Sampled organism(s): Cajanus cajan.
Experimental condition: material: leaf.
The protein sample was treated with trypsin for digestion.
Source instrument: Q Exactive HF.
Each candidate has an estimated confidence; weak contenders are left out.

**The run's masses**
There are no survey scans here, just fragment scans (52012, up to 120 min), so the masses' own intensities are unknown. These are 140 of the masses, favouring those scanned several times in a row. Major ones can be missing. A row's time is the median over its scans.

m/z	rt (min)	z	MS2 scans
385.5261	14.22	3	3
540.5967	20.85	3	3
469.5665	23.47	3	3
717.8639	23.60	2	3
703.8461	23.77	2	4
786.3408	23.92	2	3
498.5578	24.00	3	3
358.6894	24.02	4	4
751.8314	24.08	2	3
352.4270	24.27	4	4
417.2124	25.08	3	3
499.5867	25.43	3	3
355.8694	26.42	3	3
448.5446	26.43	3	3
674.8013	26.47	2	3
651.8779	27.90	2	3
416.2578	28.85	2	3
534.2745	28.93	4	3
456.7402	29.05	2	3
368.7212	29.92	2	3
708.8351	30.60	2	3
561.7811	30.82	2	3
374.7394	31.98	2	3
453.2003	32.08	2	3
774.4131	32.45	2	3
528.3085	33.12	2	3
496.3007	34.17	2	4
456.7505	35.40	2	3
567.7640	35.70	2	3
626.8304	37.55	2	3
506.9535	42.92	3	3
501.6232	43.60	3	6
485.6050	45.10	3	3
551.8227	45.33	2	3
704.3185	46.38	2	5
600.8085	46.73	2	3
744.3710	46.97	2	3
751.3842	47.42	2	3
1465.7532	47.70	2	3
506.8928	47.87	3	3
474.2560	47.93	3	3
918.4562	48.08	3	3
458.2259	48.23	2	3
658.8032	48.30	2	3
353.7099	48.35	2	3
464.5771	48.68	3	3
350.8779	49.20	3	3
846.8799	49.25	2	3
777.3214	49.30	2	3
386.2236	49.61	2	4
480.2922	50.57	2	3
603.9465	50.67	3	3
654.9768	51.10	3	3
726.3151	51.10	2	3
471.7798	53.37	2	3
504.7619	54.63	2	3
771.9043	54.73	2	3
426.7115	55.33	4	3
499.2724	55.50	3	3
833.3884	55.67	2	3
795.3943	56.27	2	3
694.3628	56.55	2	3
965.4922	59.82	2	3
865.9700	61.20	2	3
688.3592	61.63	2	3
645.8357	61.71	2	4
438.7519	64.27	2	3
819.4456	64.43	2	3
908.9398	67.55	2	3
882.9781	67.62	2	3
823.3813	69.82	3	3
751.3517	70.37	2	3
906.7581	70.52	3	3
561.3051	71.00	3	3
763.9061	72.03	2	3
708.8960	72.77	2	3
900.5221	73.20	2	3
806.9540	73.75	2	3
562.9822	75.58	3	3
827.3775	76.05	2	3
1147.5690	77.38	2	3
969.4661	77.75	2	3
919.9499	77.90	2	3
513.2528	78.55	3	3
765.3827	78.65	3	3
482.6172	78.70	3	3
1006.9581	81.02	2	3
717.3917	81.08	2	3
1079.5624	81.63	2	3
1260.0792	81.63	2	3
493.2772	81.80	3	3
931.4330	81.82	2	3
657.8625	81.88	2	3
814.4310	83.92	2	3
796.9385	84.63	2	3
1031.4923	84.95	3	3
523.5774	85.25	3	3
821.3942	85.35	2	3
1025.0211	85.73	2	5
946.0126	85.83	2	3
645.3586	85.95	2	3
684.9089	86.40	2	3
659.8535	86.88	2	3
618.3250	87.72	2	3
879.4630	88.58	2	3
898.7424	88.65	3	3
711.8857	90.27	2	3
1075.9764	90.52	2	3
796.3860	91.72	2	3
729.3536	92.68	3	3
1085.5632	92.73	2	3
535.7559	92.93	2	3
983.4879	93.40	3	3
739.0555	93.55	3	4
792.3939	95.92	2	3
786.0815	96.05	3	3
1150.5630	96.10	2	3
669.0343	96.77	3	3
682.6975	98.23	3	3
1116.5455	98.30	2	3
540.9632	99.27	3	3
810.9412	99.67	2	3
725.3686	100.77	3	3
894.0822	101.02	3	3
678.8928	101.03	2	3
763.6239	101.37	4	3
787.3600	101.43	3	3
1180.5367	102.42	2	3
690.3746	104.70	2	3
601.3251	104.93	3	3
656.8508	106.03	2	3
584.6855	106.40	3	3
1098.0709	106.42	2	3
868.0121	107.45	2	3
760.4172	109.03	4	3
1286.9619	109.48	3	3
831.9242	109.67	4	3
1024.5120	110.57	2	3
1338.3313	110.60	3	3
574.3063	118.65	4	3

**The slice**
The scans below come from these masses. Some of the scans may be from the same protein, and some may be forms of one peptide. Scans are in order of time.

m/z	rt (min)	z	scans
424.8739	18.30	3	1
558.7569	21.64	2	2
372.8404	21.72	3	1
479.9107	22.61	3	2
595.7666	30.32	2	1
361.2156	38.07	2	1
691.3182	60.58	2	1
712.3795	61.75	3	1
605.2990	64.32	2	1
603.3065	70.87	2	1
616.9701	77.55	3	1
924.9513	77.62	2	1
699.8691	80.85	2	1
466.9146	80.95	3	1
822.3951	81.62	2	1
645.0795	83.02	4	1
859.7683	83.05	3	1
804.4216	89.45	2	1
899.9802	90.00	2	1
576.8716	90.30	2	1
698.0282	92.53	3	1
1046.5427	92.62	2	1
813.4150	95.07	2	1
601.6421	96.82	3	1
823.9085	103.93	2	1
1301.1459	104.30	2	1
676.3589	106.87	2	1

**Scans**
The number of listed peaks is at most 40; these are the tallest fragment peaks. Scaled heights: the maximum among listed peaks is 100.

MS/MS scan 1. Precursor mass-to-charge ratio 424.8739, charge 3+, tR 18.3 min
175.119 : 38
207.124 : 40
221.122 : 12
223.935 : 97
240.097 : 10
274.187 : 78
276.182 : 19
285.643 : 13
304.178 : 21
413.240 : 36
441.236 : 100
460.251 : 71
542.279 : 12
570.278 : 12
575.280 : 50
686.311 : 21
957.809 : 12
Interpreted peaks: [(175.119, "y(1)+ +R"), (274.187, "y(2)+ +V"), (460.251, "y(4)+ +GE"), (575.280, "y(5)+ +D"), (304.178, "b(2)+ +RF"), (441.236, "b(3)+ +H"), (221.122, "b(3)++"), (570.278, "b(4)+ +E"), (285.643, "b(4)++"), (686.311, "y(6)-NH3+"), (276.182, "a(2)+"), (413.240, "a(3)+")]
Proposed peptide: RFHEQDGEVR (99%)
From: 1-aminocyclopropane-1-carboxylate oxidase isogeny 1 (KK1_043830, A0A151QY17)

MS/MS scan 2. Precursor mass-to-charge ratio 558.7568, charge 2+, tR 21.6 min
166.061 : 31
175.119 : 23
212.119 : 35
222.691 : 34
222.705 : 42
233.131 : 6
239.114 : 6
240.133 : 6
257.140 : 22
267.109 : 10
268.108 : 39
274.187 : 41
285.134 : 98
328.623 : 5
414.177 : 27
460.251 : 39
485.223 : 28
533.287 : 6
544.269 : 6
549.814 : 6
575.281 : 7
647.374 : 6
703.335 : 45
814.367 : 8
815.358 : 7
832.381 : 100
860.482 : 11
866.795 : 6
Against scan 1, the neutral mass is about 156.10 Da lighter. Shared peaks include that scan's y(1)+, y(2)+, y(4)+ and y(5)+. Moved by the same mass: that scan's b(3)+ to 285.134 (b(2)+ here), b(4)+ to 414.177 (b(3)+ here).
Interpreted peaks: [(175.119, "y(1)+ +R"), (274.187, "y(2)+ +V"), (460.251, "y(4)+ +GE"), (575.281, "y(5)+ +D"), (703.335, "y(6)+ +Q"), (832.381, "y(7)+ +E"), (485.223, "y(8)++ +H"), (285.134, "b(2)+ +FH"), (414.177, "b(3)+ +E"), (814.367, "y(7)-H2O+"), (815.358, "y(7)-NH3+"), (257.140, "a(2)+"), (239.114, "int. HE-CO"), (267.109, "int. HE")]
Proposed peptide: FHEQDGEVR (99%)
From: 1-aminocyclopropane-1-carboxylate oxidase isogeny 1 (KK1_043830, A0A151QY17)

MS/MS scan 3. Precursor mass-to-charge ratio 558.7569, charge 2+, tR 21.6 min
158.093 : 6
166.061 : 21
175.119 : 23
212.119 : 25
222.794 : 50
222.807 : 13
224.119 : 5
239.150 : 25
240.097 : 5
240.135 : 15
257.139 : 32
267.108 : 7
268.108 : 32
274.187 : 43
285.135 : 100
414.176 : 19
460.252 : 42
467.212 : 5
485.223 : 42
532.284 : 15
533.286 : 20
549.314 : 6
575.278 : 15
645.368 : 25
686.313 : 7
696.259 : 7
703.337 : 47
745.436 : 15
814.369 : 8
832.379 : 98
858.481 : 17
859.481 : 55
Same precursor as scan 2 and at about the same time. The peaks in common include scan 2's b(3)+, y(1)+, y(2)+, y(4)+, y(5)+, y(6)+, y(7)+ and y(8)++.
Interpreted peaks: [(175.119, "y(1)+ +R"), (274.187, "y(2)+ +V"), (460.252, "y(4)+ +GE"), (575.278, "y(5)+ +D"), (703.337, "y(6)+ +Q"), (832.379, "y(7)+ +E"), (485.223, "y(8)++ +H"), (285.135, "b(2)+ +FH"), (414.176, "b(3)+ +E"), (158.093, "y(1)-NH3+"), (686.313, "y(6)-NH3+"), (814.369, "y(7)-H2O+"), (257.139, "a(2)+"), (267.108, "int. HE")]
Proposed peptide: FHEQDGEVR (99%)
From: 1-aminocyclopropane-1-carboxylate oxidase isogeny 1 (KK1_043830, A0A151QY17)

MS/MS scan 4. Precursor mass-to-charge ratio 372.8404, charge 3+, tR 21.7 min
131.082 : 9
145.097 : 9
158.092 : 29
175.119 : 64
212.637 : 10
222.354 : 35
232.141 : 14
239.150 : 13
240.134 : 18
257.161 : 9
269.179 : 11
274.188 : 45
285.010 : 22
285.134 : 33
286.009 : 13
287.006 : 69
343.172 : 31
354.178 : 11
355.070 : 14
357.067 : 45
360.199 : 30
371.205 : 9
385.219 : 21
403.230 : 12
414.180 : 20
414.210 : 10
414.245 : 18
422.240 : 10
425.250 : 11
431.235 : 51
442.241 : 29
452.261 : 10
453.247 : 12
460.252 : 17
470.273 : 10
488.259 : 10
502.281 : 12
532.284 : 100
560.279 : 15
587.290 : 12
Same neutral mass as scan 3, in a different charge state and at about the same time. Recurring here: that scan's b(2)+, b(3)+, y(1)+, y(2)+ and y(4)+.
Interpreted peaks: [(175.119, "y(1)+ +R"), (274.188, "y(2)+ +V"), (403.230, "y(3)+ +E"), (460.252, "y(4)+ +G"), (285.134, "b(2)+ +FH"), (414.180, "b(3)+ +E"), (158.092, "y(1)-NH3+"), (257.161, "y(2)-NH3+"), (385.219, "y(3)-H2O+"), (442.241, "y(4)-H2O+")]
Proposed peptide: FHEQDGEVR (99%)
From: 1-aminocyclopropane-1-carboxylate oxidase isogeny 1 (KK1_043830, A0A151QY17)

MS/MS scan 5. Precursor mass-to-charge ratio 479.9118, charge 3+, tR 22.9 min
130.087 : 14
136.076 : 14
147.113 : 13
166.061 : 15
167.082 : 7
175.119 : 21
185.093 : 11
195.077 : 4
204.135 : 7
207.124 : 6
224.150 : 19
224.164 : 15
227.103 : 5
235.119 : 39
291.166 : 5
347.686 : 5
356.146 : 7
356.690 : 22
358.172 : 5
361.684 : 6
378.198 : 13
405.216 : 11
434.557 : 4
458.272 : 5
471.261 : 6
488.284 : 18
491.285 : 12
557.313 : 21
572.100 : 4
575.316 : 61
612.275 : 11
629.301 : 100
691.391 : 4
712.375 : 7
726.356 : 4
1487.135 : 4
Interpreted peaks: [(175.119, "y(1)+ +R"), (488.284, "y(4)+ +IAE"), (575.316, "y(5)+ +S"), (712.375, "y(6)+ +H"), (356.690, "y(6)++"), (405.216, "y(7)++ +P"), (629.301, "b(6)+"), (726.356, "b(7)+ +P"), (358.172, "y(3)-NH3+"), (471.261, "y(4)-NH3+"), (347.686, "y(6)-H2O++"), (612.275, "b(6)-NH3+"), (207.124, "int. PH-CO"), (235.119, "int. PH")]
Proposed peptide: RGQATDPHSIAER (90%)
From: Transcription factor bHLH66 (KK1_043067, A0A151QZU2)

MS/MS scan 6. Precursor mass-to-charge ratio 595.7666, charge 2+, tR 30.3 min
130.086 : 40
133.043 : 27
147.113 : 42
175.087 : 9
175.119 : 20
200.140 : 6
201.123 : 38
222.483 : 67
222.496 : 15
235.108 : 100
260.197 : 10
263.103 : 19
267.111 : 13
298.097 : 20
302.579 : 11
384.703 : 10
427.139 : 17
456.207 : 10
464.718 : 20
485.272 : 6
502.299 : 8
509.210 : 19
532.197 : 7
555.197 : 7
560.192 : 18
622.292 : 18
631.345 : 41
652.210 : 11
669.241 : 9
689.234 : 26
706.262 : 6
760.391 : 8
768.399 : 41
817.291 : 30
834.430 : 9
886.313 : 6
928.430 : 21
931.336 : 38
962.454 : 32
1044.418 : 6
Interpreted peaks: [(147.113, "y(1)+ +K"), (260.197, "y(2)+ +I"), (502.299, "y(4)+ +QN"), (631.345, "y(5)+ +E"), (768.399, "y(6)+ +H"), (384.703, "y(6)++"), (928.430, "y(7)+ +C[+57.0215]"), (464.718, "y(7)++"), (263.103, "b(2)+ +DF"), (560.192, "b(4)+ +C[+57.0215]H"), (689.234, "b(5)+ +E"), (817.291, "b(6)+ +Q"), (931.336, "b(7)+ +N"), (1044.418, "b(8)+ +I"), (130.086, "y(1)-NH3+"), (485.272, "y(4)-NH3+"), (456.207, "y(7)-NH3++"), (235.108, "a(2)+"), (532.197, "a(4)+"), (267.111, "int. HE"), (298.097, "int. C[+57.0215]H"), (427.139, "int. C[+57.0215]HE"), (509.210, "int. HEQN"), (555.197, "int. C[+57.0215]HEQ"), (133.043, "imm C(cam)")]
Proposed peptide: DFC[+57.0215]HEQNIK (99%)
From: 3-isopropylmalate dehydratase (KK1_006227, A0A151U2U8)

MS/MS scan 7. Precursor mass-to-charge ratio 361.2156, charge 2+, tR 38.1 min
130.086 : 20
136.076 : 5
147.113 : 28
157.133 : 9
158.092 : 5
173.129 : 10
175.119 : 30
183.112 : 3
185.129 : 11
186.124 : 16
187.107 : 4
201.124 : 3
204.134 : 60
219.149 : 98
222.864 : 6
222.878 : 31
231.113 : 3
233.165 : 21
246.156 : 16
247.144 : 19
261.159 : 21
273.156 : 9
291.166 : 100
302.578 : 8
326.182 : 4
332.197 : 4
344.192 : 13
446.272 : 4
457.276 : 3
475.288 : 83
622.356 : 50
Interpreted peaks: [(147.113, "y(1)+ +K"), (204.134, "y(2)+ +G"), (291.166, "y(3)+ +S"), (475.288, "y(5)+ +LA"), (622.356, "y(6)+ +F"), (247.144, "b(2)+ +VF"), (130.086, "y(1)-NH3+"), (186.124, "y(2)-H2O+"), (187.107, "y(2)-NH3+"), (273.156, "y(3)-H2O+"), (344.192, "y(4)-H2O+"), (457.276, "y(5)-H2O+"), (219.149, "a(2)+"), (157.133, "int. LA-CO"), (185.129, "int. LA"), (233.165, "int. FL-CO"), (261.159, "int. FL"), (332.197, "int. FLA")]
Proposed peptide: VFLASGK (99%)
From: 3-isopropylmalate dehydratase (KK1_006227, A0A151U2U8)

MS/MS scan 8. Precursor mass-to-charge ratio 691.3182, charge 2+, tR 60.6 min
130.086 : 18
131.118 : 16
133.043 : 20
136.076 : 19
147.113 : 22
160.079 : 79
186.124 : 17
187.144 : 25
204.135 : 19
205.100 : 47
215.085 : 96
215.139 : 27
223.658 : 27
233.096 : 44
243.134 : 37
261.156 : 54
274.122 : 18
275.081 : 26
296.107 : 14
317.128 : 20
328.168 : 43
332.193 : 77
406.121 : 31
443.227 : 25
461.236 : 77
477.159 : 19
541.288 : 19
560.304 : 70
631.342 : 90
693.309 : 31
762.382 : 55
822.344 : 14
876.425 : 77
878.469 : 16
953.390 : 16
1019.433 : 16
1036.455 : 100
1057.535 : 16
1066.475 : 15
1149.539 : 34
Interpreted peaks: [(147.113, "y(1)+ +K"), (204.135, "y(2)+ +G"), (261.156, "y(3)+ +G"), (332.193, "y(4)+ +A"), (461.236, "y(5)+ +E"), (560.304, "y(6)+ +V"), (631.342, "y(7)+ +A"), (762.382, "y(8)+ +M"), (876.425, "y(9)+ +N"), (1036.455, "y(10)+ +C[+57.0215]"), (1149.539, "y(11)+ +L"), (233.096, "b(2)+ +MT"), (130.086, "y(1)-NH3+"), (186.124, "y(2)-H2O+"), (443.227, "y(5)-H2O+"), (1019.433, "y(10)-NH3+"), (215.085, "b(2)-H2O+"), (328.168, "b(3)-H2O+"), (205.100, "a(2)+"), (187.144, "int. TL-CO"), (215.139, "int. TL"), (274.122, "int. LC[+57.0215]"), (275.081, "int. C[+57.0215]N"), (317.128, "int. NMA"), (406.121, "int. C[+57.0215]NM"), (477.159, "int. C[+57.0215]NMA"), (133.043, "imm C(cam)")]
Proposed peptide: MTLC[+57.0215]NMAVEAGGK (99%)
From: 3-isopropylmalate dehydratase (KK1_006227, A0A151U2U8)

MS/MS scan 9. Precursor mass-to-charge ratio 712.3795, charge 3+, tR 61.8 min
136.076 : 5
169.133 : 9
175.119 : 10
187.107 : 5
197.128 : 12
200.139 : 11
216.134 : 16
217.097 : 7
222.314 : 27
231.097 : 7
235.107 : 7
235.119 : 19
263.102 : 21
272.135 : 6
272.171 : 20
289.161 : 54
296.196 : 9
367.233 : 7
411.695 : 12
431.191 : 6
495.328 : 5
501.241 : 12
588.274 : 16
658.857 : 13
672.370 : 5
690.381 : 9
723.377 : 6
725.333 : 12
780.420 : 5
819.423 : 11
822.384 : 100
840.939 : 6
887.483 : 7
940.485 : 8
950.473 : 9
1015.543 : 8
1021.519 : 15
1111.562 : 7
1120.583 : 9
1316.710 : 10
Interpreted peaks: [(175.119, "y(1)+ +R"), (289.161, "y(2)+ +N"), (501.241, "y(4)+ +PD"), (588.274, "y(5)+ +S"), (725.333, "y(6)+ +H"), (822.384, "y(7)+ +P"), (411.695, "y(7)++"), (950.473, "y(8)+ +K"), (1021.519, "y(9)+ +A"), (1120.583, "y(10)+ +V"), (1316.710, "y(12)+ +PV"), (658.857, "y(12)++"), (723.377, "y(13)++ +E"), (887.483, "y(16)++ +SKL"), (263.102, "b(2)+ +FD"), (690.381, "b(6)+"), (819.423, "b(7)+ +E"), (1015.543, "b(9)+ +PV"), (272.135, "y(2)-NH3+"), (431.191, "b(4)-H2O+"), (672.370, "b(6)-H2O+"), (235.107, "a(2)+"), (169.133, "int. PV-CO"), (187.107, "int. VS"), (197.128, "int. PV"), (200.139, "int. AK"), (216.134, "int. SK"), (235.119, "int. PH"), (296.196, "int. PVV"), (367.233, "int. PVVA"), (495.328, "int. PVVAK")]
Proposed peptide: FDVSKLEPVVAKPHSPDNR (99%)
From: 3-isopropylmalate dehydratase (KK1_006227, A0A151U2U8)

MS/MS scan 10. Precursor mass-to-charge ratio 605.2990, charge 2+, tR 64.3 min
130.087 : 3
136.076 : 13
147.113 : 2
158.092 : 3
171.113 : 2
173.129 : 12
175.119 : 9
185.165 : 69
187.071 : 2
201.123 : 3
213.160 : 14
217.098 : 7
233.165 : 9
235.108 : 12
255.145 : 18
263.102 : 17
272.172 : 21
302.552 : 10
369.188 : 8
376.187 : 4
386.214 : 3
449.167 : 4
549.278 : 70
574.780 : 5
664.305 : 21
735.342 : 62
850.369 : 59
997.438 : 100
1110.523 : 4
Interpreted peaks: [(175.119, "y(1)+ +R"), (272.172, "y(2)+ +P"), (386.214, "y(3)+ +N"), (549.278, "y(4)+ +Y"), (664.305, "y(5)+ +D"), (735.342, "y(6)+ +A"), (850.369, "y(7)+ +D"), (997.438, "y(8)+ +F"), (1110.523, "y(9)+ +L"), (213.160, "b(2)+ +VL"), (158.092, "y(1)-NH3+"), (255.145, "y(2)-NH3+"), (369.188, "y(3)-NH3+"), (185.165, "a(2)+"), (187.071, "int. DA"), (235.108, "int. FD-CO"), (263.102, "int. FD"), (376.187, "int. LFD"), (449.167, "int. FDAD"), (136.076, "imm Y")]
Proposed peptide: VLFDADYNPR (99%)
From: non-specific serine/threonine protein kinase (KK1_011872, A0A151TF18)

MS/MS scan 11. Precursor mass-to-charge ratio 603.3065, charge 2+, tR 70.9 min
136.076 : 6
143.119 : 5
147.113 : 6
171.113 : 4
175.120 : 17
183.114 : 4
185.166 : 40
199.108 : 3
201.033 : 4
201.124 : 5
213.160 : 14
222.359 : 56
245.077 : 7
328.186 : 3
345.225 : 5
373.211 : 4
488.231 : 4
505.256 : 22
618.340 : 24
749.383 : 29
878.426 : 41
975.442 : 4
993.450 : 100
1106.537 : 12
Interpreted peaks: [(175.120, "y(1)+ +R"), (345.225, "y(3)+ +GI"), (505.256, "y(4)+ +C[+57.0215]"), (618.340, "y(5)+ +I"), (749.383, "y(6)+ +M"), (878.426, "y(7)+ +E"), (993.450, "y(8)+ +D"), (1106.537, "y(9)+ +L"), (213.160, "b(2)+ +VL"), (328.186, "b(3)+ +D"), (488.231, "y(4)-NH3+"), (975.442, "y(8)-H2O+"), (185.166, "a(2)+"), (143.119, "int. GI-CO"), (171.113, "int. GI"), (245.077, "int. DE")]
Proposed peptide: VLDEMIC[+57.0215]GIR (99%)
From: 1-aminocyclopropane-1-carboxylate oxidase isogeny 1 (KK1_043830, A0A151QY17)

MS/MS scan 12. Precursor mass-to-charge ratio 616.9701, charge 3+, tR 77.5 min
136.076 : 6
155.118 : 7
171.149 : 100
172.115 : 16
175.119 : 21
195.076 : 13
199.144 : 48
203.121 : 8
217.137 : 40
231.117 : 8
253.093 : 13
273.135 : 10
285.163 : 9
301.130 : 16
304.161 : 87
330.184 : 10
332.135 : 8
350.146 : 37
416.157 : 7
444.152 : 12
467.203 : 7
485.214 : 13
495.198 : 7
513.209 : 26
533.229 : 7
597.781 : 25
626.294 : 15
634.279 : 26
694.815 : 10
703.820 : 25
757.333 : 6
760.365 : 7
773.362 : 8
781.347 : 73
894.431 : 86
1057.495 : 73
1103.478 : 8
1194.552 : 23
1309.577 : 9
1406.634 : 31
Interpreted peaks: [(175.119, "y(1)+ +R"), (304.161, "y(2)+ +E"), (533.229, "y(4)+ +ND"), (634.279, "y(5)+ +T"), (781.347, "y(6)+ +F"), (894.431, "y(7)+ +I"), (1057.495, "y(8)+ +Y"), (1194.552, "y(9)+ +H"), (597.781, "y(9)++"), (1309.577, "y(10)+ +D"), (1406.634, "y(11)+ +P"), (703.820, "y(11)++"), (760.365, "y(12)++ +I"), (199.144, "b(2)+ +VV"), (330.184, "b(3)+ +M"), (694.815, "y(11)-H2O++"), (171.149, "a(2)+"), (203.121, "int. VM-CO"), (231.117, "int. VM"), (253.093, "int. DH"), (273.135, "int. HY-CO"), (301.130, "int. HY"), (350.146, "int. PDH"), (416.157, "int. DHY"), (513.209, "int. PDHY"), (626.294, "int. PDHYI"), (773.362, "int. PDHYIF"), (136.076, "imm Y")]
Proposed peptide: VVMIPDHYIFTNDER (99%)
From: 3-isopropylmalate dehydratase (KK1_006227, A0A151U2U8)

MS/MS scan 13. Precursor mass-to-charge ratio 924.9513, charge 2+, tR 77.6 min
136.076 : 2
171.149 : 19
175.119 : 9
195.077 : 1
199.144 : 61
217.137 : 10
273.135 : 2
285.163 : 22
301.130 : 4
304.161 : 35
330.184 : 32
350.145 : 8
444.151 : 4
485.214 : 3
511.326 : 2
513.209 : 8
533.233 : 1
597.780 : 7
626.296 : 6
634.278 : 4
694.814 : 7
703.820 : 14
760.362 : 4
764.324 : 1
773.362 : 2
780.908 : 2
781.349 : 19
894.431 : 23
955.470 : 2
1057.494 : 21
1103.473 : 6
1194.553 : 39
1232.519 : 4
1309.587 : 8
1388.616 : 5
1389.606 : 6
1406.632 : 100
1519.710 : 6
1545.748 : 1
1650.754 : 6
Same neutral mass as scan 12, at another charge and at about the same time. Recurring here: that scan's y(7)+, y(8)+, y(9)+, y(9)++, y(10)+, y(11)+, y(11)++ and y(12)++.
Interpreted peaks: [(175.119, "y(1)+ +R"), (304.161, "y(2)+ +E"), (533.233, "y(4)+ +ND"), (634.278, "y(5)+ +T"), (781.349, "y(6)+ +F"), (894.431, "y(7)+ +I"), (1057.494, "y(8)+ +Y"), (1194.553, "y(9)+ +H"), (597.780, "y(9)++"), (1309.587, "y(10)+ +D"), (1406.632, "y(11)+ +P"), (703.820, "y(11)++"), (1519.710, "y(12)+ +I"), (760.362, "y(12)++"), (1650.754, "y(13)+ +M"), (199.144, "b(2)+ +VV"), (330.184, "b(3)+ +M"), (955.470, "b(8)+"), (1545.748, "b(13)+"), (764.324, "y(6)-NH3+"), (1388.616, "y(11)-H2O+"), (1389.606, "y(11)-NH3+"), (694.814, "y(11)-H2O++"), (171.149, "a(2)+"), (273.135, "int. HY-CO"), (301.130, "int. HY"), (350.145, "int. PDH"), (513.209, "int. PDHY"), (626.296, "int. PDHYI"), (773.362, "int. PDHYIF"), (136.076, "imm Y")]
Proposed peptide: VVMIPDHYIFTNDER (99%)
From: 3-isopropylmalate dehydratase (KK1_006227, A0A151U2U8)

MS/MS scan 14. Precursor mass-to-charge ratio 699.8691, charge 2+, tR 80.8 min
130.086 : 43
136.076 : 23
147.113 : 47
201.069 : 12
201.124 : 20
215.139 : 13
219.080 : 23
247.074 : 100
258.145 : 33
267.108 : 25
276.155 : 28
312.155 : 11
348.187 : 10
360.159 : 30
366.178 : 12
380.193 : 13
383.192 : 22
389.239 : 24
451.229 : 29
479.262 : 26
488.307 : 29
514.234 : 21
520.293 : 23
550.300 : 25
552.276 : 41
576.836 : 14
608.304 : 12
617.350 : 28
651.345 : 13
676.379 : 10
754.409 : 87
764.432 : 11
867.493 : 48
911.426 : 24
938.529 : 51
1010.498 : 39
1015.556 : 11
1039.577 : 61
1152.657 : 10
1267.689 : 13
Interpreted peaks: [(147.113, "y(1)+ +K"), (276.155, "y(2)+ +E"), (389.239, "y(3)+ +L"), (488.307, "y(4)+ +V"), (617.350, "y(5)+ +E"), (754.409, "y(6)+ +H"), (867.493, "y(7)+ +L"), (938.529, "y(8)+ +A"), (1039.577, "y(9)+ +T"), (520.293, "y(9)++"), (1152.657, "y(10)+ +L"), (576.836, "y(10)++"), (1267.689, "y(11)+ +D"), (247.074, "b(2)+ +MD"), (360.159, "b(3)+ +L"), (911.426, "b(8)+"), (1010.498, "b(9)+ +V"), (130.086, "y(1)-NH3+"), (258.145, "y(2)-H2O+"), (514.234, "b(5)-H2O+"), (219.080, "a(2)+"), (215.139, "int. LT"), (267.108, "int. HE"), (366.178, "int. HEV"), (380.193, "int. LHE"), (451.229, "int. ALHE"), (479.262, "int. LHEV")]
Proposed peptide: MDLTALHEVLEK (99%)
From: non-specific serine/threonine protein kinase (KK1_011872, A0A151TF18)

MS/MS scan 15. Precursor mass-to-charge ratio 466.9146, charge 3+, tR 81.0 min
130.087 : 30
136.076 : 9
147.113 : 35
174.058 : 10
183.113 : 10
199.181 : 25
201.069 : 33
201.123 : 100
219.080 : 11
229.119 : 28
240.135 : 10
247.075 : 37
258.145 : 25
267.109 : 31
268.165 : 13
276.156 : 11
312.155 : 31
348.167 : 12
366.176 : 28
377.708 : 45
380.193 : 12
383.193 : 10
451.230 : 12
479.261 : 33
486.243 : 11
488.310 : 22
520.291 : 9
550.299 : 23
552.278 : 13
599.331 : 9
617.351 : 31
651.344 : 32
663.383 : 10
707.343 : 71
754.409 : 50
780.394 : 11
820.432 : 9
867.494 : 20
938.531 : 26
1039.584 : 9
Same neutral mass as scan 14, in a different charge state and at about the same time. Shared peaks include scan 14's y(2)+, y(4)+, y(5)+, y(6)+, y(7)+, y(8)+, y(9)+ and y(9)++.
Interpreted peaks: [(147.113, "y(1)+ +K"), (276.156, "y(2)+ +E"), (488.310, "y(4)+ +VL"), (617.351, "y(5)+ +E"), (754.409, "y(6)+ +H"), (377.708, "y(6)++"), (867.494, "y(7)+ +L"), (938.531, "y(8)+ +A"), (1039.584, "y(9)+ +T"), (520.291, "y(9)++"), (247.075, "b(2)+ +MD"), (130.087, "y(1)-NH3+"), (258.145, "y(2)-H2O+"), (219.080, "a(2)+"), (348.167, "int. HEV-H2O"), (366.176, "int. HEV"), (380.193, "int. LHE"), (451.230, "int. ALHE"), (479.261, "int. LHEV")]
Proposed peptide: MDLTALHEVLEK (99%)
From: non-specific serine/threonine protein kinase (KK1_011872, A0A151TF18)

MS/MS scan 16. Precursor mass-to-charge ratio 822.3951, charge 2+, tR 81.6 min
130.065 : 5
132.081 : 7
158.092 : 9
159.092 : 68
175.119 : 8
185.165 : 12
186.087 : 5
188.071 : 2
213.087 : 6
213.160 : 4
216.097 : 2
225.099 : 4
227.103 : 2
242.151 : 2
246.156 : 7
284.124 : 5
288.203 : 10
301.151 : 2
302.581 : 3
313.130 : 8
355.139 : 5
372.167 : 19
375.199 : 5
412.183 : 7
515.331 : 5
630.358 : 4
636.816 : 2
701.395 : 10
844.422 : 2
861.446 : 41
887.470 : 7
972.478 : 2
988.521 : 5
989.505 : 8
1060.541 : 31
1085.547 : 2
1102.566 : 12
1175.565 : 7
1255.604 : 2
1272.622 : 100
Interpreted peaks: [(175.119, "y(1)+ +R"), (246.156, "y(2)+ +A"), (375.199, "y(3)+ +E"), (861.446, "y(7)+"), (989.505, "y(8)+ +Q"), (1060.541, "y(9)+ +A"), (1175.565, "y(10)+ +D"), (1272.622, "y(11)+ +P"), (636.816, "y(11)++"), (186.087, "b(2)+ +NA"), (372.167, "b(3)+ +W"), (844.422, "y(7)-NH3+"), (972.478, "y(8)-NH3+"), (1255.604, "y(11)-NH3+"), (355.139, "b(3)-NH3+"), (158.092, "a(2)+"), (213.087, "int. PD"), (284.124, "int. PDA"), (412.183, "int. PDAQ"), (159.092, "imm W")]
Proposed peptide: NAWPDAQPFLEEAR (99%)
From: non-specific serine/threonine protein kinase (KK1_011872, A0A151TF18)

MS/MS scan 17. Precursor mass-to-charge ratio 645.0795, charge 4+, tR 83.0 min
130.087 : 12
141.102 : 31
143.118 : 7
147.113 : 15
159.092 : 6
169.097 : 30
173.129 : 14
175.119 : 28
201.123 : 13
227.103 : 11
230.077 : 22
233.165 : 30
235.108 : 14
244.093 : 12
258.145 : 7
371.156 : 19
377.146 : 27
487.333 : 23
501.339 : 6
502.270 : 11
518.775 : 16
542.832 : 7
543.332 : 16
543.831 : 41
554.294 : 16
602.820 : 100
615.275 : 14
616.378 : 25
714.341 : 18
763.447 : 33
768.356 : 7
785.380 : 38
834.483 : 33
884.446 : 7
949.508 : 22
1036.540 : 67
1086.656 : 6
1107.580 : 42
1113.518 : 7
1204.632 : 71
Interpreted peaks: [(175.119, "y(1)+ +R"), (487.333, "y(4)+ +AIK"), (616.378, "y(5)+ +E"), (763.447, "y(6)+ +F"), (834.483, "y(7)+ +A"), (949.508, "y(8)+ +D"), (1036.540, "y(9)+ +S"), (518.775, "y(9)++"), (1107.580, "y(10)+ +A"), (554.294, "y(10)++"), (1204.632, "y(11)+ +P"), (602.820, "y(11)++"), (244.093, "b(2)+ +NE"), (615.275, "b(5)+ +NKE"), (714.341, "b(6)+ +V"), (785.380, "b(7)+ +A"), (884.446, "b(8)+ +V"), (1113.518, "b(10)+ +ND"), (235.108, "b(4)-NH3++"), (768.356, "b(7)-NH3+"), (141.102, "int. PA-CO"), (169.097, "int. PA"), (230.077, "int. ND"), (258.145, "int. KE"), (371.156, "int. PASD"), (377.146, "int. NDF")]
Proposed peptide: NENKEVAVNDFLPASDAFEAIKR (99%)
From: inorganic diphosphatase (KK1_010027, A0A151TUR1)

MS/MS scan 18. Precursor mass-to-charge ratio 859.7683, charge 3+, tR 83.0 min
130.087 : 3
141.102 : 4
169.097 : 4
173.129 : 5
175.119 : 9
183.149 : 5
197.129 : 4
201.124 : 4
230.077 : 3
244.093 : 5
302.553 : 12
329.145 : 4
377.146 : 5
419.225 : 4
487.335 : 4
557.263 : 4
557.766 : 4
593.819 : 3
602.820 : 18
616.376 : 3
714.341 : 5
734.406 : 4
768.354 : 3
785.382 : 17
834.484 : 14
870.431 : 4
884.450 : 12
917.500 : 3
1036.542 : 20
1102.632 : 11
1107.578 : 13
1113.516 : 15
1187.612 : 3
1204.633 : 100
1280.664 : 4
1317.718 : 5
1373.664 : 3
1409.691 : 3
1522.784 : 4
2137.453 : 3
The same neutral mass as scan 17, at another charge and at about the same time. Shared peaks include that scan's y(1)+, y(4)+, y(5)+, y(7)+, y(9)+, y(10)+, y(11)+ and y(11)++.
Interpreted peaks: [(175.119, "y(1)+ +R"), (487.335, "y(4)+ +AIK"), (616.376, "y(5)+ +E"), (834.484, "y(7)+ +AF"), (1036.542, "y(9)+ +SD"), (1107.578, "y(10)+ +A"), (1204.633, "y(11)+ +P"), (602.820, "y(11)++"), (1317.718, "y(12)+ +L"), (244.093, "b(2)+ +NE"), (714.341, "b(6)+"), (785.382, "b(7)+ +A"), (884.450, "b(8)+ +V"), (1113.516, "b(10)+ +ND"), (557.263, "b(10)++"), (1373.664, "b(12)+ +FL"), (1187.612, "y(11)-NH3+"), (593.819, "y(11)-H2O++"), (768.354, "b(7)-NH3+"), (141.102, "int. PA-CO"), (169.097, "int. PA"), (230.077, "int. ND"), (329.145, "int. VND"), (377.146, "int. NDF"), (557.766, "b(10)++ M+1")]
Proposed peptide: NENKEVAVNDFLPASDAFEAIKR (99%)
From: inorganic diphosphatase (KK1_010027, A0A151TUR1)

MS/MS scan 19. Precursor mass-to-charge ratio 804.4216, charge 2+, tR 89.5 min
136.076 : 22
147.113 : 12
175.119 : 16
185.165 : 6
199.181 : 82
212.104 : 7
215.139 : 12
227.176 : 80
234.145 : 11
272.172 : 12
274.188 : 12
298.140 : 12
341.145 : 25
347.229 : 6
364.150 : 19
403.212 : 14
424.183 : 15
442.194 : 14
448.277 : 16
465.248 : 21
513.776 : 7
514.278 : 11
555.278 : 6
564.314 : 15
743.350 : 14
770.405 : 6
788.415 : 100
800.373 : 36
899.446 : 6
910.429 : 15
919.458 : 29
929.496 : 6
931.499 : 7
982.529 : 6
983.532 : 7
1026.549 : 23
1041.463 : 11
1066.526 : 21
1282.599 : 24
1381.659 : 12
Interpreted peaks: [(147.113, "y(1)+ +K"), (234.145, "y(2)+ +S"), (347.229, "y(3)+ +L"), (448.277, "y(4)+ +T"), (788.415, "y(7)+ +PNE"), (919.458, "y(8)+ +M"), (1066.526, "y(9)+ +F"), (1282.599, "y(11)+ +SE"), (1381.659, "y(12)+ +V"), (227.176, "b(2)+ +LL"), (770.405, "y(7)-H2O+"), (199.181, "a(2)+"), (212.104, "int. PN"), (215.139, "int. TL"), (341.145, "int. PNE"), (364.150, "int. SEF"), (442.194, "int. PNET"), (555.278, "int. PNETL")]
Proposed peptide: LLVSEFMPNETLSK (99%)
From: a variant or close relative of non-specific serine/threonine protein kinase (KK1_011872, A0A151TF18)

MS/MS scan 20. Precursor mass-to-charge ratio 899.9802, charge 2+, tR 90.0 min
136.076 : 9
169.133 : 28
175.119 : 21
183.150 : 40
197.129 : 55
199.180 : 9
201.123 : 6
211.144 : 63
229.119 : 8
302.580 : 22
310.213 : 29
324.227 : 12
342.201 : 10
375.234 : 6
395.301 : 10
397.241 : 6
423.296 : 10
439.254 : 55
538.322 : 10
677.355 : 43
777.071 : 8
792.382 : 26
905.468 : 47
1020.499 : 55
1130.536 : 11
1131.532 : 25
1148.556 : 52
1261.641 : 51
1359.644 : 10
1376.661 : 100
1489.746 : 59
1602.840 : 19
Interpreted peaks: [(175.119, "y(1)+ +R"), (375.234, "y(3)+ +SL"), (677.355, "y(6)+ +TNS"), (792.382, "y(7)+ +D"), (905.468, "y(8)+ +I"), (1020.499, "y(9)+ +D"), (1148.556, "y(10)+ +Q"), (1261.641, "y(11)+ +L"), (1376.661, "y(12)+ +D"), (1489.746, "y(13)+ +I"), (1602.840, "y(14)+ +I"), (197.129, "b(2)+ +VP"), (310.213, "b(3)+ +I"), (423.296, "b(4)+ +I"), (538.322, "b(5)+ +D"), (1130.536, "y(10)-H2O+"), (1131.532, "y(10)-NH3+"), (1359.644, "y(12)-NH3+"), (169.133, "a(2)+"), (395.301, "a(4)+"), (183.150, "int. PI-CO"), (201.123, "int. SL"), (211.144, "int. PI"), (229.119, "int. ID"), (324.227, "int. PII"), (342.201, "int. IID"), (439.254, "int. PIID")]
Proposed peptide: VPIIDLQDIDTNSSLR (99%)
From: 1-aminocyclopropane-1-carboxylate oxidase isogeny 1 (KK1_043830, A0A151QY17)

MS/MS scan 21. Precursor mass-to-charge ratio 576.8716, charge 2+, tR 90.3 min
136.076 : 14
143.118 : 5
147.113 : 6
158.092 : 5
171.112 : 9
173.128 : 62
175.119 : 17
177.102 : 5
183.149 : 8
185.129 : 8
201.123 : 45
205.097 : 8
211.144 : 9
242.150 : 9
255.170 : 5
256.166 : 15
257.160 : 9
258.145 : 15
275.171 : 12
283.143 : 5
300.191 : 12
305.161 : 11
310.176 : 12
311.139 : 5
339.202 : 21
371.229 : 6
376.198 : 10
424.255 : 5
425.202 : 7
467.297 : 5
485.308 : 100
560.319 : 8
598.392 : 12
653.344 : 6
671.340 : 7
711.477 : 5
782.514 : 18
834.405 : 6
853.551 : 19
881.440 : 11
Interpreted peaks: [(147.113, "y(1)+ +K"), (275.171, "y(2)+ +Q"), (485.308, "y(4)+ +PL"), (598.392, "y(5)+ +I"), (711.477, "y(6)+ +L"), (782.514, "y(7)+ +A"), (853.551, "y(8)+ +A"), (201.123, "b(2)+ +SL"), (300.191, "b(3)+ +V"), (371.229, "b(4)+ +A"), (257.160, "y(2)-H2O+"), (258.145, "y(2)-NH3+"), (467.297, "y(4)-H2O+"), (424.255, "b(5)-H2O+"), (173.128, "a(2)+"), (143.118, "int. VA-CO"), (171.112, "int. VA"), (183.149, "int. IP-CO"), (185.129, "int. AL"), (211.144, "int. IP"), (242.150, "int. LQ"), (256.166, "int. AAL"), (339.202, "int. PLQ")]
Proposed peptide: SLVAALIPLQK (99%)
From: non-specific serine/threonine protein kinase (KK1_011872, A0A151TF18)

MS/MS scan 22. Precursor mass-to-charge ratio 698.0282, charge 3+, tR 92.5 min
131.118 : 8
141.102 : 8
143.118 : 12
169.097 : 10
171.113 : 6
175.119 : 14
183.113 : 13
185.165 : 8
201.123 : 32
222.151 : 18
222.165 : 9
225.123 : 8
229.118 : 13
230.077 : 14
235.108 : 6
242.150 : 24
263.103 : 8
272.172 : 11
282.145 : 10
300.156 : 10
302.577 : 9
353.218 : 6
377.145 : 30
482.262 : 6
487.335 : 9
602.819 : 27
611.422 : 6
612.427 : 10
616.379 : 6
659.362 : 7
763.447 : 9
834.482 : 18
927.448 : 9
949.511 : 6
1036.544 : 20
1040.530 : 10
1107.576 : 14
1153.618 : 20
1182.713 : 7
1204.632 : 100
Against scan 18, the neutral mass is about 485.22 Da lighter. Shared peaks include that scan's y(1)+, y(4)+, y(5)+, y(7)+, y(9)+, y(10)+, y(11)+ and y(11)++. Moved by the same mass: scan 18's b(6)+ to 229.118 (b(2)+ here), b(7)+ to 300.156 (b(3)+ here).
Interpreted peaks: [(175.119, "y(1)+ +R"), (487.335, "y(4)+ +AIK"), (616.379, "y(5)+ +E"), (763.447, "y(6)+ +F"), (834.482, "y(7)+ +A"), (949.511, "y(8)+ +D"), (1036.544, "y(9)+ +S"), (1107.576, "y(10)+ +A"), (1204.632, "y(11)+ +P"), (602.819, "y(11)++"), (659.362, "y(12)++ +L"), (229.118, "b(2)+ +EV"), (300.156, "b(3)+ +A"), (282.145, "b(3)-H2O+"), (201.123, "a(2)+"), (141.102, "int. PA-CO"), (143.118, "int. VA-CO"), (169.097, "int. PA"), (171.113, "int. VA"), (230.077, "int. ND"), (235.108, "int. DF-CO"), (263.103, "int. DF"), (377.145, "int. NDF")]
Proposed peptide: EVAVNDFLPASDAFEAIKR (99%)
From: inorganic diphosphatase (KK1_010027, A0A151TUR1)

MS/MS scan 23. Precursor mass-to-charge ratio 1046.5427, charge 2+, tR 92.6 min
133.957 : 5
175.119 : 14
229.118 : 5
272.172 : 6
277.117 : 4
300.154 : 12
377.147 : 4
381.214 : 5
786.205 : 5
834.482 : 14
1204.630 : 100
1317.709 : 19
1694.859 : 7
The same neutral mass as scan 22, in a different charge state and at about the same time. Recurring here: that scan's b(2)+, b(3)+, y(1)+, y(7)+ and y(11)+.
Interpreted peaks: [(175.119, "y(1)+ +R"), (834.482, "y(7)+"), (1204.630, "y(11)+"), (1317.709, "y(12)+ +L"), (229.118, "b(2)+ +EV"), (300.154, "b(3)+ +A"), (381.214, "b(4)-H2O+"), (277.117, "int. FE"), (377.147, "int. NDF")]
Proposed peptide: EVAVNDFLPASDAFEAIKR (90%)
From: inorganic diphosphatase (KK1_010027, A0A151TUR1)

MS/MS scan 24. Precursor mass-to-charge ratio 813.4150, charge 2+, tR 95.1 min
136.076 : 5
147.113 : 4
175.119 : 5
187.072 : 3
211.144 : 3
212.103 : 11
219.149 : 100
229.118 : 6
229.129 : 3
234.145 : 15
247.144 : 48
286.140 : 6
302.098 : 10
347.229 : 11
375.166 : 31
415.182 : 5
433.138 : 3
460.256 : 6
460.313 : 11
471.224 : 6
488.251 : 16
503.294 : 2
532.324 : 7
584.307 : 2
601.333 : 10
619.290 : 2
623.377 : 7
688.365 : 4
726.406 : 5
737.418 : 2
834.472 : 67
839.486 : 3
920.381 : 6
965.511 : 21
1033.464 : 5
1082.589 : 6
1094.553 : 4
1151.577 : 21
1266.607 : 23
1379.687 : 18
Interpreted peaks: [(147.113, "y(1)+ +K"), (234.145, "y(2)+ +S"), (347.229, "y(3)+ +L"), (460.313, "y(4)+ +L"), (623.377, "y(5)+ +Y"), (737.418, "y(6)+ +N"), (834.472, "y(7)+ +P"), (965.511, "y(8)+ +M"), (1094.553, "y(9)+ +E"), (1151.577, "y(10)+ +G"), (1266.607, "y(11)+ +D"), (1379.687, "y(12)+ +L"), (247.144, "b(2)+ +FV"), (219.149, "a(2)+"), (187.072, "int. GE"), (212.103, "int. PN"), (229.118, "int. LD"), (286.140, "int. LDG"), (302.098, "int. DGE"), (375.166, "int. PNY"), (415.182, "int. LDGE"), (433.138, "int. DGEM"), (488.251, "int. PNYL"), (601.333, "int. PNYLL"), (688.365, "int. PNYLLS"), (136.076, "imm Y")]
Proposed peptide: FVLDGEMPNYLLSK (99%)
From: 3-isopropylmalate dehydratase (KK1_006227, A0A151U2U8)

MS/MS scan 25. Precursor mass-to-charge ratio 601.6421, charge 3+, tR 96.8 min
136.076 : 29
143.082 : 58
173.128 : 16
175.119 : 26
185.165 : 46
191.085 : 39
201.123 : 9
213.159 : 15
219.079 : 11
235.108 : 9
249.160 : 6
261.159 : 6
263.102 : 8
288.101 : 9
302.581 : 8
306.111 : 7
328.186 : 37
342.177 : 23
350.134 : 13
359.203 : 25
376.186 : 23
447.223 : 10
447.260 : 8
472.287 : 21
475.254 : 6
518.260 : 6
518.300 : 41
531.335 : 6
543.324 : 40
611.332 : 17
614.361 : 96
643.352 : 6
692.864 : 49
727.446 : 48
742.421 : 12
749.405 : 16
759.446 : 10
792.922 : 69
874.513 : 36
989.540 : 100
Interpreted peaks: [(175.119, "y(1)+ +R"), (531.335, "y(4)+ +SLR"), (759.446, "y(6)+ +VE"), (518.300, "y(8)++ +YI"), (611.332, "y(10)++ +AD"), (692.864, "y(11)++ +Y"), (749.405, "y(12)++ +L"), (792.922, "y(13)++ +S"), (219.079, "b(2)+ +SM"), (306.111, "b(3)+ +S"), (643.352, "y(5)-NH3+"), (742.421, "y(6)-NH3+"), (288.101, "b(3)-H2O+"), (191.085, "a(2)+"), (350.134, "int. YAD"), (136.076, "imm Y")]
Proposed peptide: SMSLYADYIVESLRR (99%)
From: inorganic diphosphatase (KK1_010027, A0A151TUR1)
Probably co-isolated: VIDFLAALPSR (2+), giving b(2)+ 213.159, b(3)+ 328.186, y(3)+ 359.203, y(4)+ 472.287, b(4)+ 475.254, y(5)+ 543.324, y(6)+ 614.361, y(7)+ 727.446, y(8)+ 874.513, y(9)+ 989.540

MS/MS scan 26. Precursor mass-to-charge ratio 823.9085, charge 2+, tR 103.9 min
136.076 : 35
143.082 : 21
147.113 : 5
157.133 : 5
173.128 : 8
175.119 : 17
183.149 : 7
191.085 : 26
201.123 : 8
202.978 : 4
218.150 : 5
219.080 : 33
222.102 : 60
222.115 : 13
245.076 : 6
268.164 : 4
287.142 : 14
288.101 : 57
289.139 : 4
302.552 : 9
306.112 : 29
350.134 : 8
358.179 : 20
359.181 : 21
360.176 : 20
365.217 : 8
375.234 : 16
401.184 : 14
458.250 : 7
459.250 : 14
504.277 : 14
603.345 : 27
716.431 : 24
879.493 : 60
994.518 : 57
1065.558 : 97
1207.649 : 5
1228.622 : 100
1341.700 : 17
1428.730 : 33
Compared with scan 25, the neutral mass is about 156.10 Da lighter. The peaks in common include that scan's b(2)+, b(3)+ and y(1)+. Moved by the same mass: scan 25's y(4)+ to 375.234 (y(3)+ here), y(6)+ to 603.345 (y(5)+ here).
Interpreted peaks: [(175.119, "y(1)+ +R"), (375.234, "y(3)+ +SL"), (504.277, "y(4)+ +E"), (603.345, "y(5)+ +V"), (716.431, "y(6)+ +I"), (879.493, "y(7)+ +Y"), (994.518, "y(8)+ +D"), (1065.558, "y(9)+ +A"), (1228.622, "y(10)+ +Y"), (1341.700, "y(11)+ +L"), (1428.730, "y(12)+ +S"), (219.080, "b(2)+ +SM"), (306.112, "b(3)+ +S"), (288.101, "b(3)-H2O+"), (401.184, "b(4)-H2O+"), (191.085, "a(2)+"), (173.128, "int. SL-CO"), (201.123, "int. SL"), (350.134, "int. YAD"), (136.076, "imm Y")]
Proposed peptide: SMSLYADYIVESLR (99%)
From: inorganic diphosphatase (KK1_010027, A0A151TUR1)

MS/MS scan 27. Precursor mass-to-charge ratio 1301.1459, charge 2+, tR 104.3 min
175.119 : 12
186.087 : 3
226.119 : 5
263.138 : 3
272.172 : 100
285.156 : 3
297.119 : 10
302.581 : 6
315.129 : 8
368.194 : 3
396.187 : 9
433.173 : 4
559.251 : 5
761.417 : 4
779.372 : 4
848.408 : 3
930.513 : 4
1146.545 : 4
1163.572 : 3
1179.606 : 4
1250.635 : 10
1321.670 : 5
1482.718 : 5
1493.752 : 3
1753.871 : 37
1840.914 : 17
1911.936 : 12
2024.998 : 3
Interpreted peaks: [(175.119, "y(1)+ +R"), (272.172, "y(2)+ +P"), (1179.606, "y(11)+"), (1250.635, "y(12)+ +A"), (1321.670, "y(13)+ +A"), (1493.752, "y(15)+ +TA"), (1753.871, "y(17)+ +PY"), (1840.914, "y(18)+ +S"), (1911.936, "y(19)+ +A"), (2024.998, "y(20)+ +L"), (315.129, "b(3)+ +EGQ"), (848.408, "b(8)+"), (297.119, "b(3)-H2O+"), (396.187, "b(4)-H2O+"), (559.251, "b(5)-H2O+"), (186.087, "int. GQ"), (263.138, "int. VY"), (285.156, "int. GQV")]
Proposed peptide: EGQVYLASPYTAAASALTGYVTDPR (90%)
From: 3-isopropylmalate dehydratase (KK1_006227, A0A151U2U8)

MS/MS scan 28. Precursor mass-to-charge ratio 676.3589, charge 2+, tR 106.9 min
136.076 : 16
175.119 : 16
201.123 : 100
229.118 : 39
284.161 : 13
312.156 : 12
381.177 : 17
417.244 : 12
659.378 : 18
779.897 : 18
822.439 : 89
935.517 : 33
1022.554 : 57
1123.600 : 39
Interpreted peaks: [(175.119, "y(1)+ +R"), (417.244, "y(3)+ +LE"), (659.378, "y(5)+ +EI"), (822.439, "y(6)+ +Y"), (935.517, "y(7)+ +I"), (1022.554, "y(8)+ +S"), (1123.600, "y(9)+ +T"), (229.118, "b(2)+ +DL"), (312.156, "b(3)-H2O+"), (201.123, "a(2)+"), (136.076, "imm Y")]
Proposed peptide: DLTSIYEILER (99%)
From: a variant or close relative of non-specific serine/threonine protein kinase (KK1_011872, A0A151TF18)

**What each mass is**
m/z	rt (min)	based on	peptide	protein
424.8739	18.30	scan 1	RFHEQDGEVR	1-aminocyclopropane-1-carboxylate oxidase isogeny 1 (A0A151QY17)
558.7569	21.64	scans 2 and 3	FHEQDGEVR	1-aminocyclopropane-1-carboxylate oxidase isogeny 1 (A0A151QY17)
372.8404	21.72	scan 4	FHEQDGEVR	1-aminocyclopropane-1-carboxylate oxidase isogeny 1 (A0A151QY17)
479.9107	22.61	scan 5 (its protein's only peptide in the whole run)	RGQATDPHSIAER	Transcription factor bHLH66 (A0A151QZU2) (rests on one peptide)
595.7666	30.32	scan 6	DFC[+57.0215]HEQNIK	3-isopropylmalate dehydratase (A0A151U2U8)
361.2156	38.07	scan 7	VFLASGK	3-isopropylmalate dehydratase (A0A151U2U8)
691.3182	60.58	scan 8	MTLC[+57.0215]NMAVEAGGK	3-isopropylmalate dehydratase (A0A151U2U8)
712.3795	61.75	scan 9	FDVSKLEPVVAKPHSPDNR	3-isopropylmalate dehydratase (A0A151U2U8)
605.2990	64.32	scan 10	VLFDADYNPR	non-specific serine/threonine protein kinase (A0A151TF18)
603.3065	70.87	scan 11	VLDEMIC[+57.0215]GIR	1-aminocyclopropane-1-carboxylate oxidase isogeny 1 (A0A151QY17)
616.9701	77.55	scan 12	VVMIPDHYIFTNDER	3-isopropylmalate dehydratase (A0A151U2U8)
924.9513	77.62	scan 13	VVMIPDHYIFTNDER	3-isopropylmalate dehydratase (A0A151U2U8)
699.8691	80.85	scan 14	MDLTALHEVLEK	non-specific serine/threonine protein kinase (A0A151TF18)
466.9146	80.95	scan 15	MDLTALHEVLEK	non-specific serine/threonine protein kinase (A0A151TF18)
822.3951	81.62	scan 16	NAWPDAQPFLEEAR	non-specific serine/threonine protein kinase (A0A151TF18)
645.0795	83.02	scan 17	NENKEVAVNDFLPASDAFEAIKR	inorganic diphosphatase (A0A151TUR1)
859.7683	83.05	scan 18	NENKEVAVNDFLPASDAFEAIKR	inorganic diphosphatase (A0A151TUR1)
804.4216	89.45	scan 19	LLVSEFMPNETLSK	a variant or close relative of non-specific serine/threonine protein kinase (A0A151TF18)
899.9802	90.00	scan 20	VPIIDLQDIDTNSSLR	1-aminocyclopropane-1-carboxylate oxidase isogeny 1 (A0A151QY17)
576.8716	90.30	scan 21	SLVAALIPLQK	non-specific serine/threonine protein kinase (A0A151TF18)
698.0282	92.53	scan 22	EVAVNDFLPASDAFEAIKR	inorganic diphosphatase (A0A151TUR1)
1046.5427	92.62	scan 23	EVAVNDFLPASDAFEAIKR	inorganic diphosphatase (A0A151TUR1)
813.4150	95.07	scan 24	FVLDGEMPNYLLSK	3-isopropylmalate dehydratase (A0A151U2U8)
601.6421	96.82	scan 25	SMSLYADYIVESLRR	inorganic diphosphatase (A0A151TUR1)
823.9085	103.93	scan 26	SMSLYADYIVESLR	inorganic diphosphatase (A0A151TUR1)
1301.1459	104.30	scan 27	EGQVYLASPYTAAASALTGYVTDPR	3-isopropylmalate dehydratase (A0A151U2U8)
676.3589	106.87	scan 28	DLTSIYEILER	a variant or close relative of non-specific serine/threonine protein kinase (A0A151TF18)

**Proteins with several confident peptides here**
- Scans 1, 2, 3, 4, 11 and 20: 4 peptides of 1-aminocyclopropane-1-carboxylate oxidase isogeny 1 (KK1_043830, A0A151QY17). These scans cover residues 70-85 and 113-132 of its 418 residues.
- Scans 6, 7, 8, 9, 12, 13, 24 and 27: 7 peptides of 3-isopropylmalate dehydratase (KK1_006227, A0A151U2U8). These scans cover residues 60-74, 84-92, 173-186, 222-234, 271-289, 322-328 and 433-457 of its 461 residues.
- Scans 10, 14, 15, 16, 19, 21 and 28: 6 peptides of non-specific serine/threonine protein kinase (KK1_011872, A0A151TF18) or of its close relatives.
- Scans 17, 18, 22, 23, 25 and 26: 4 peptides of inorganic diphosphatase (KK1_010027, A0A151TUR1). These scans cover residues 150-187 of its 187 residues.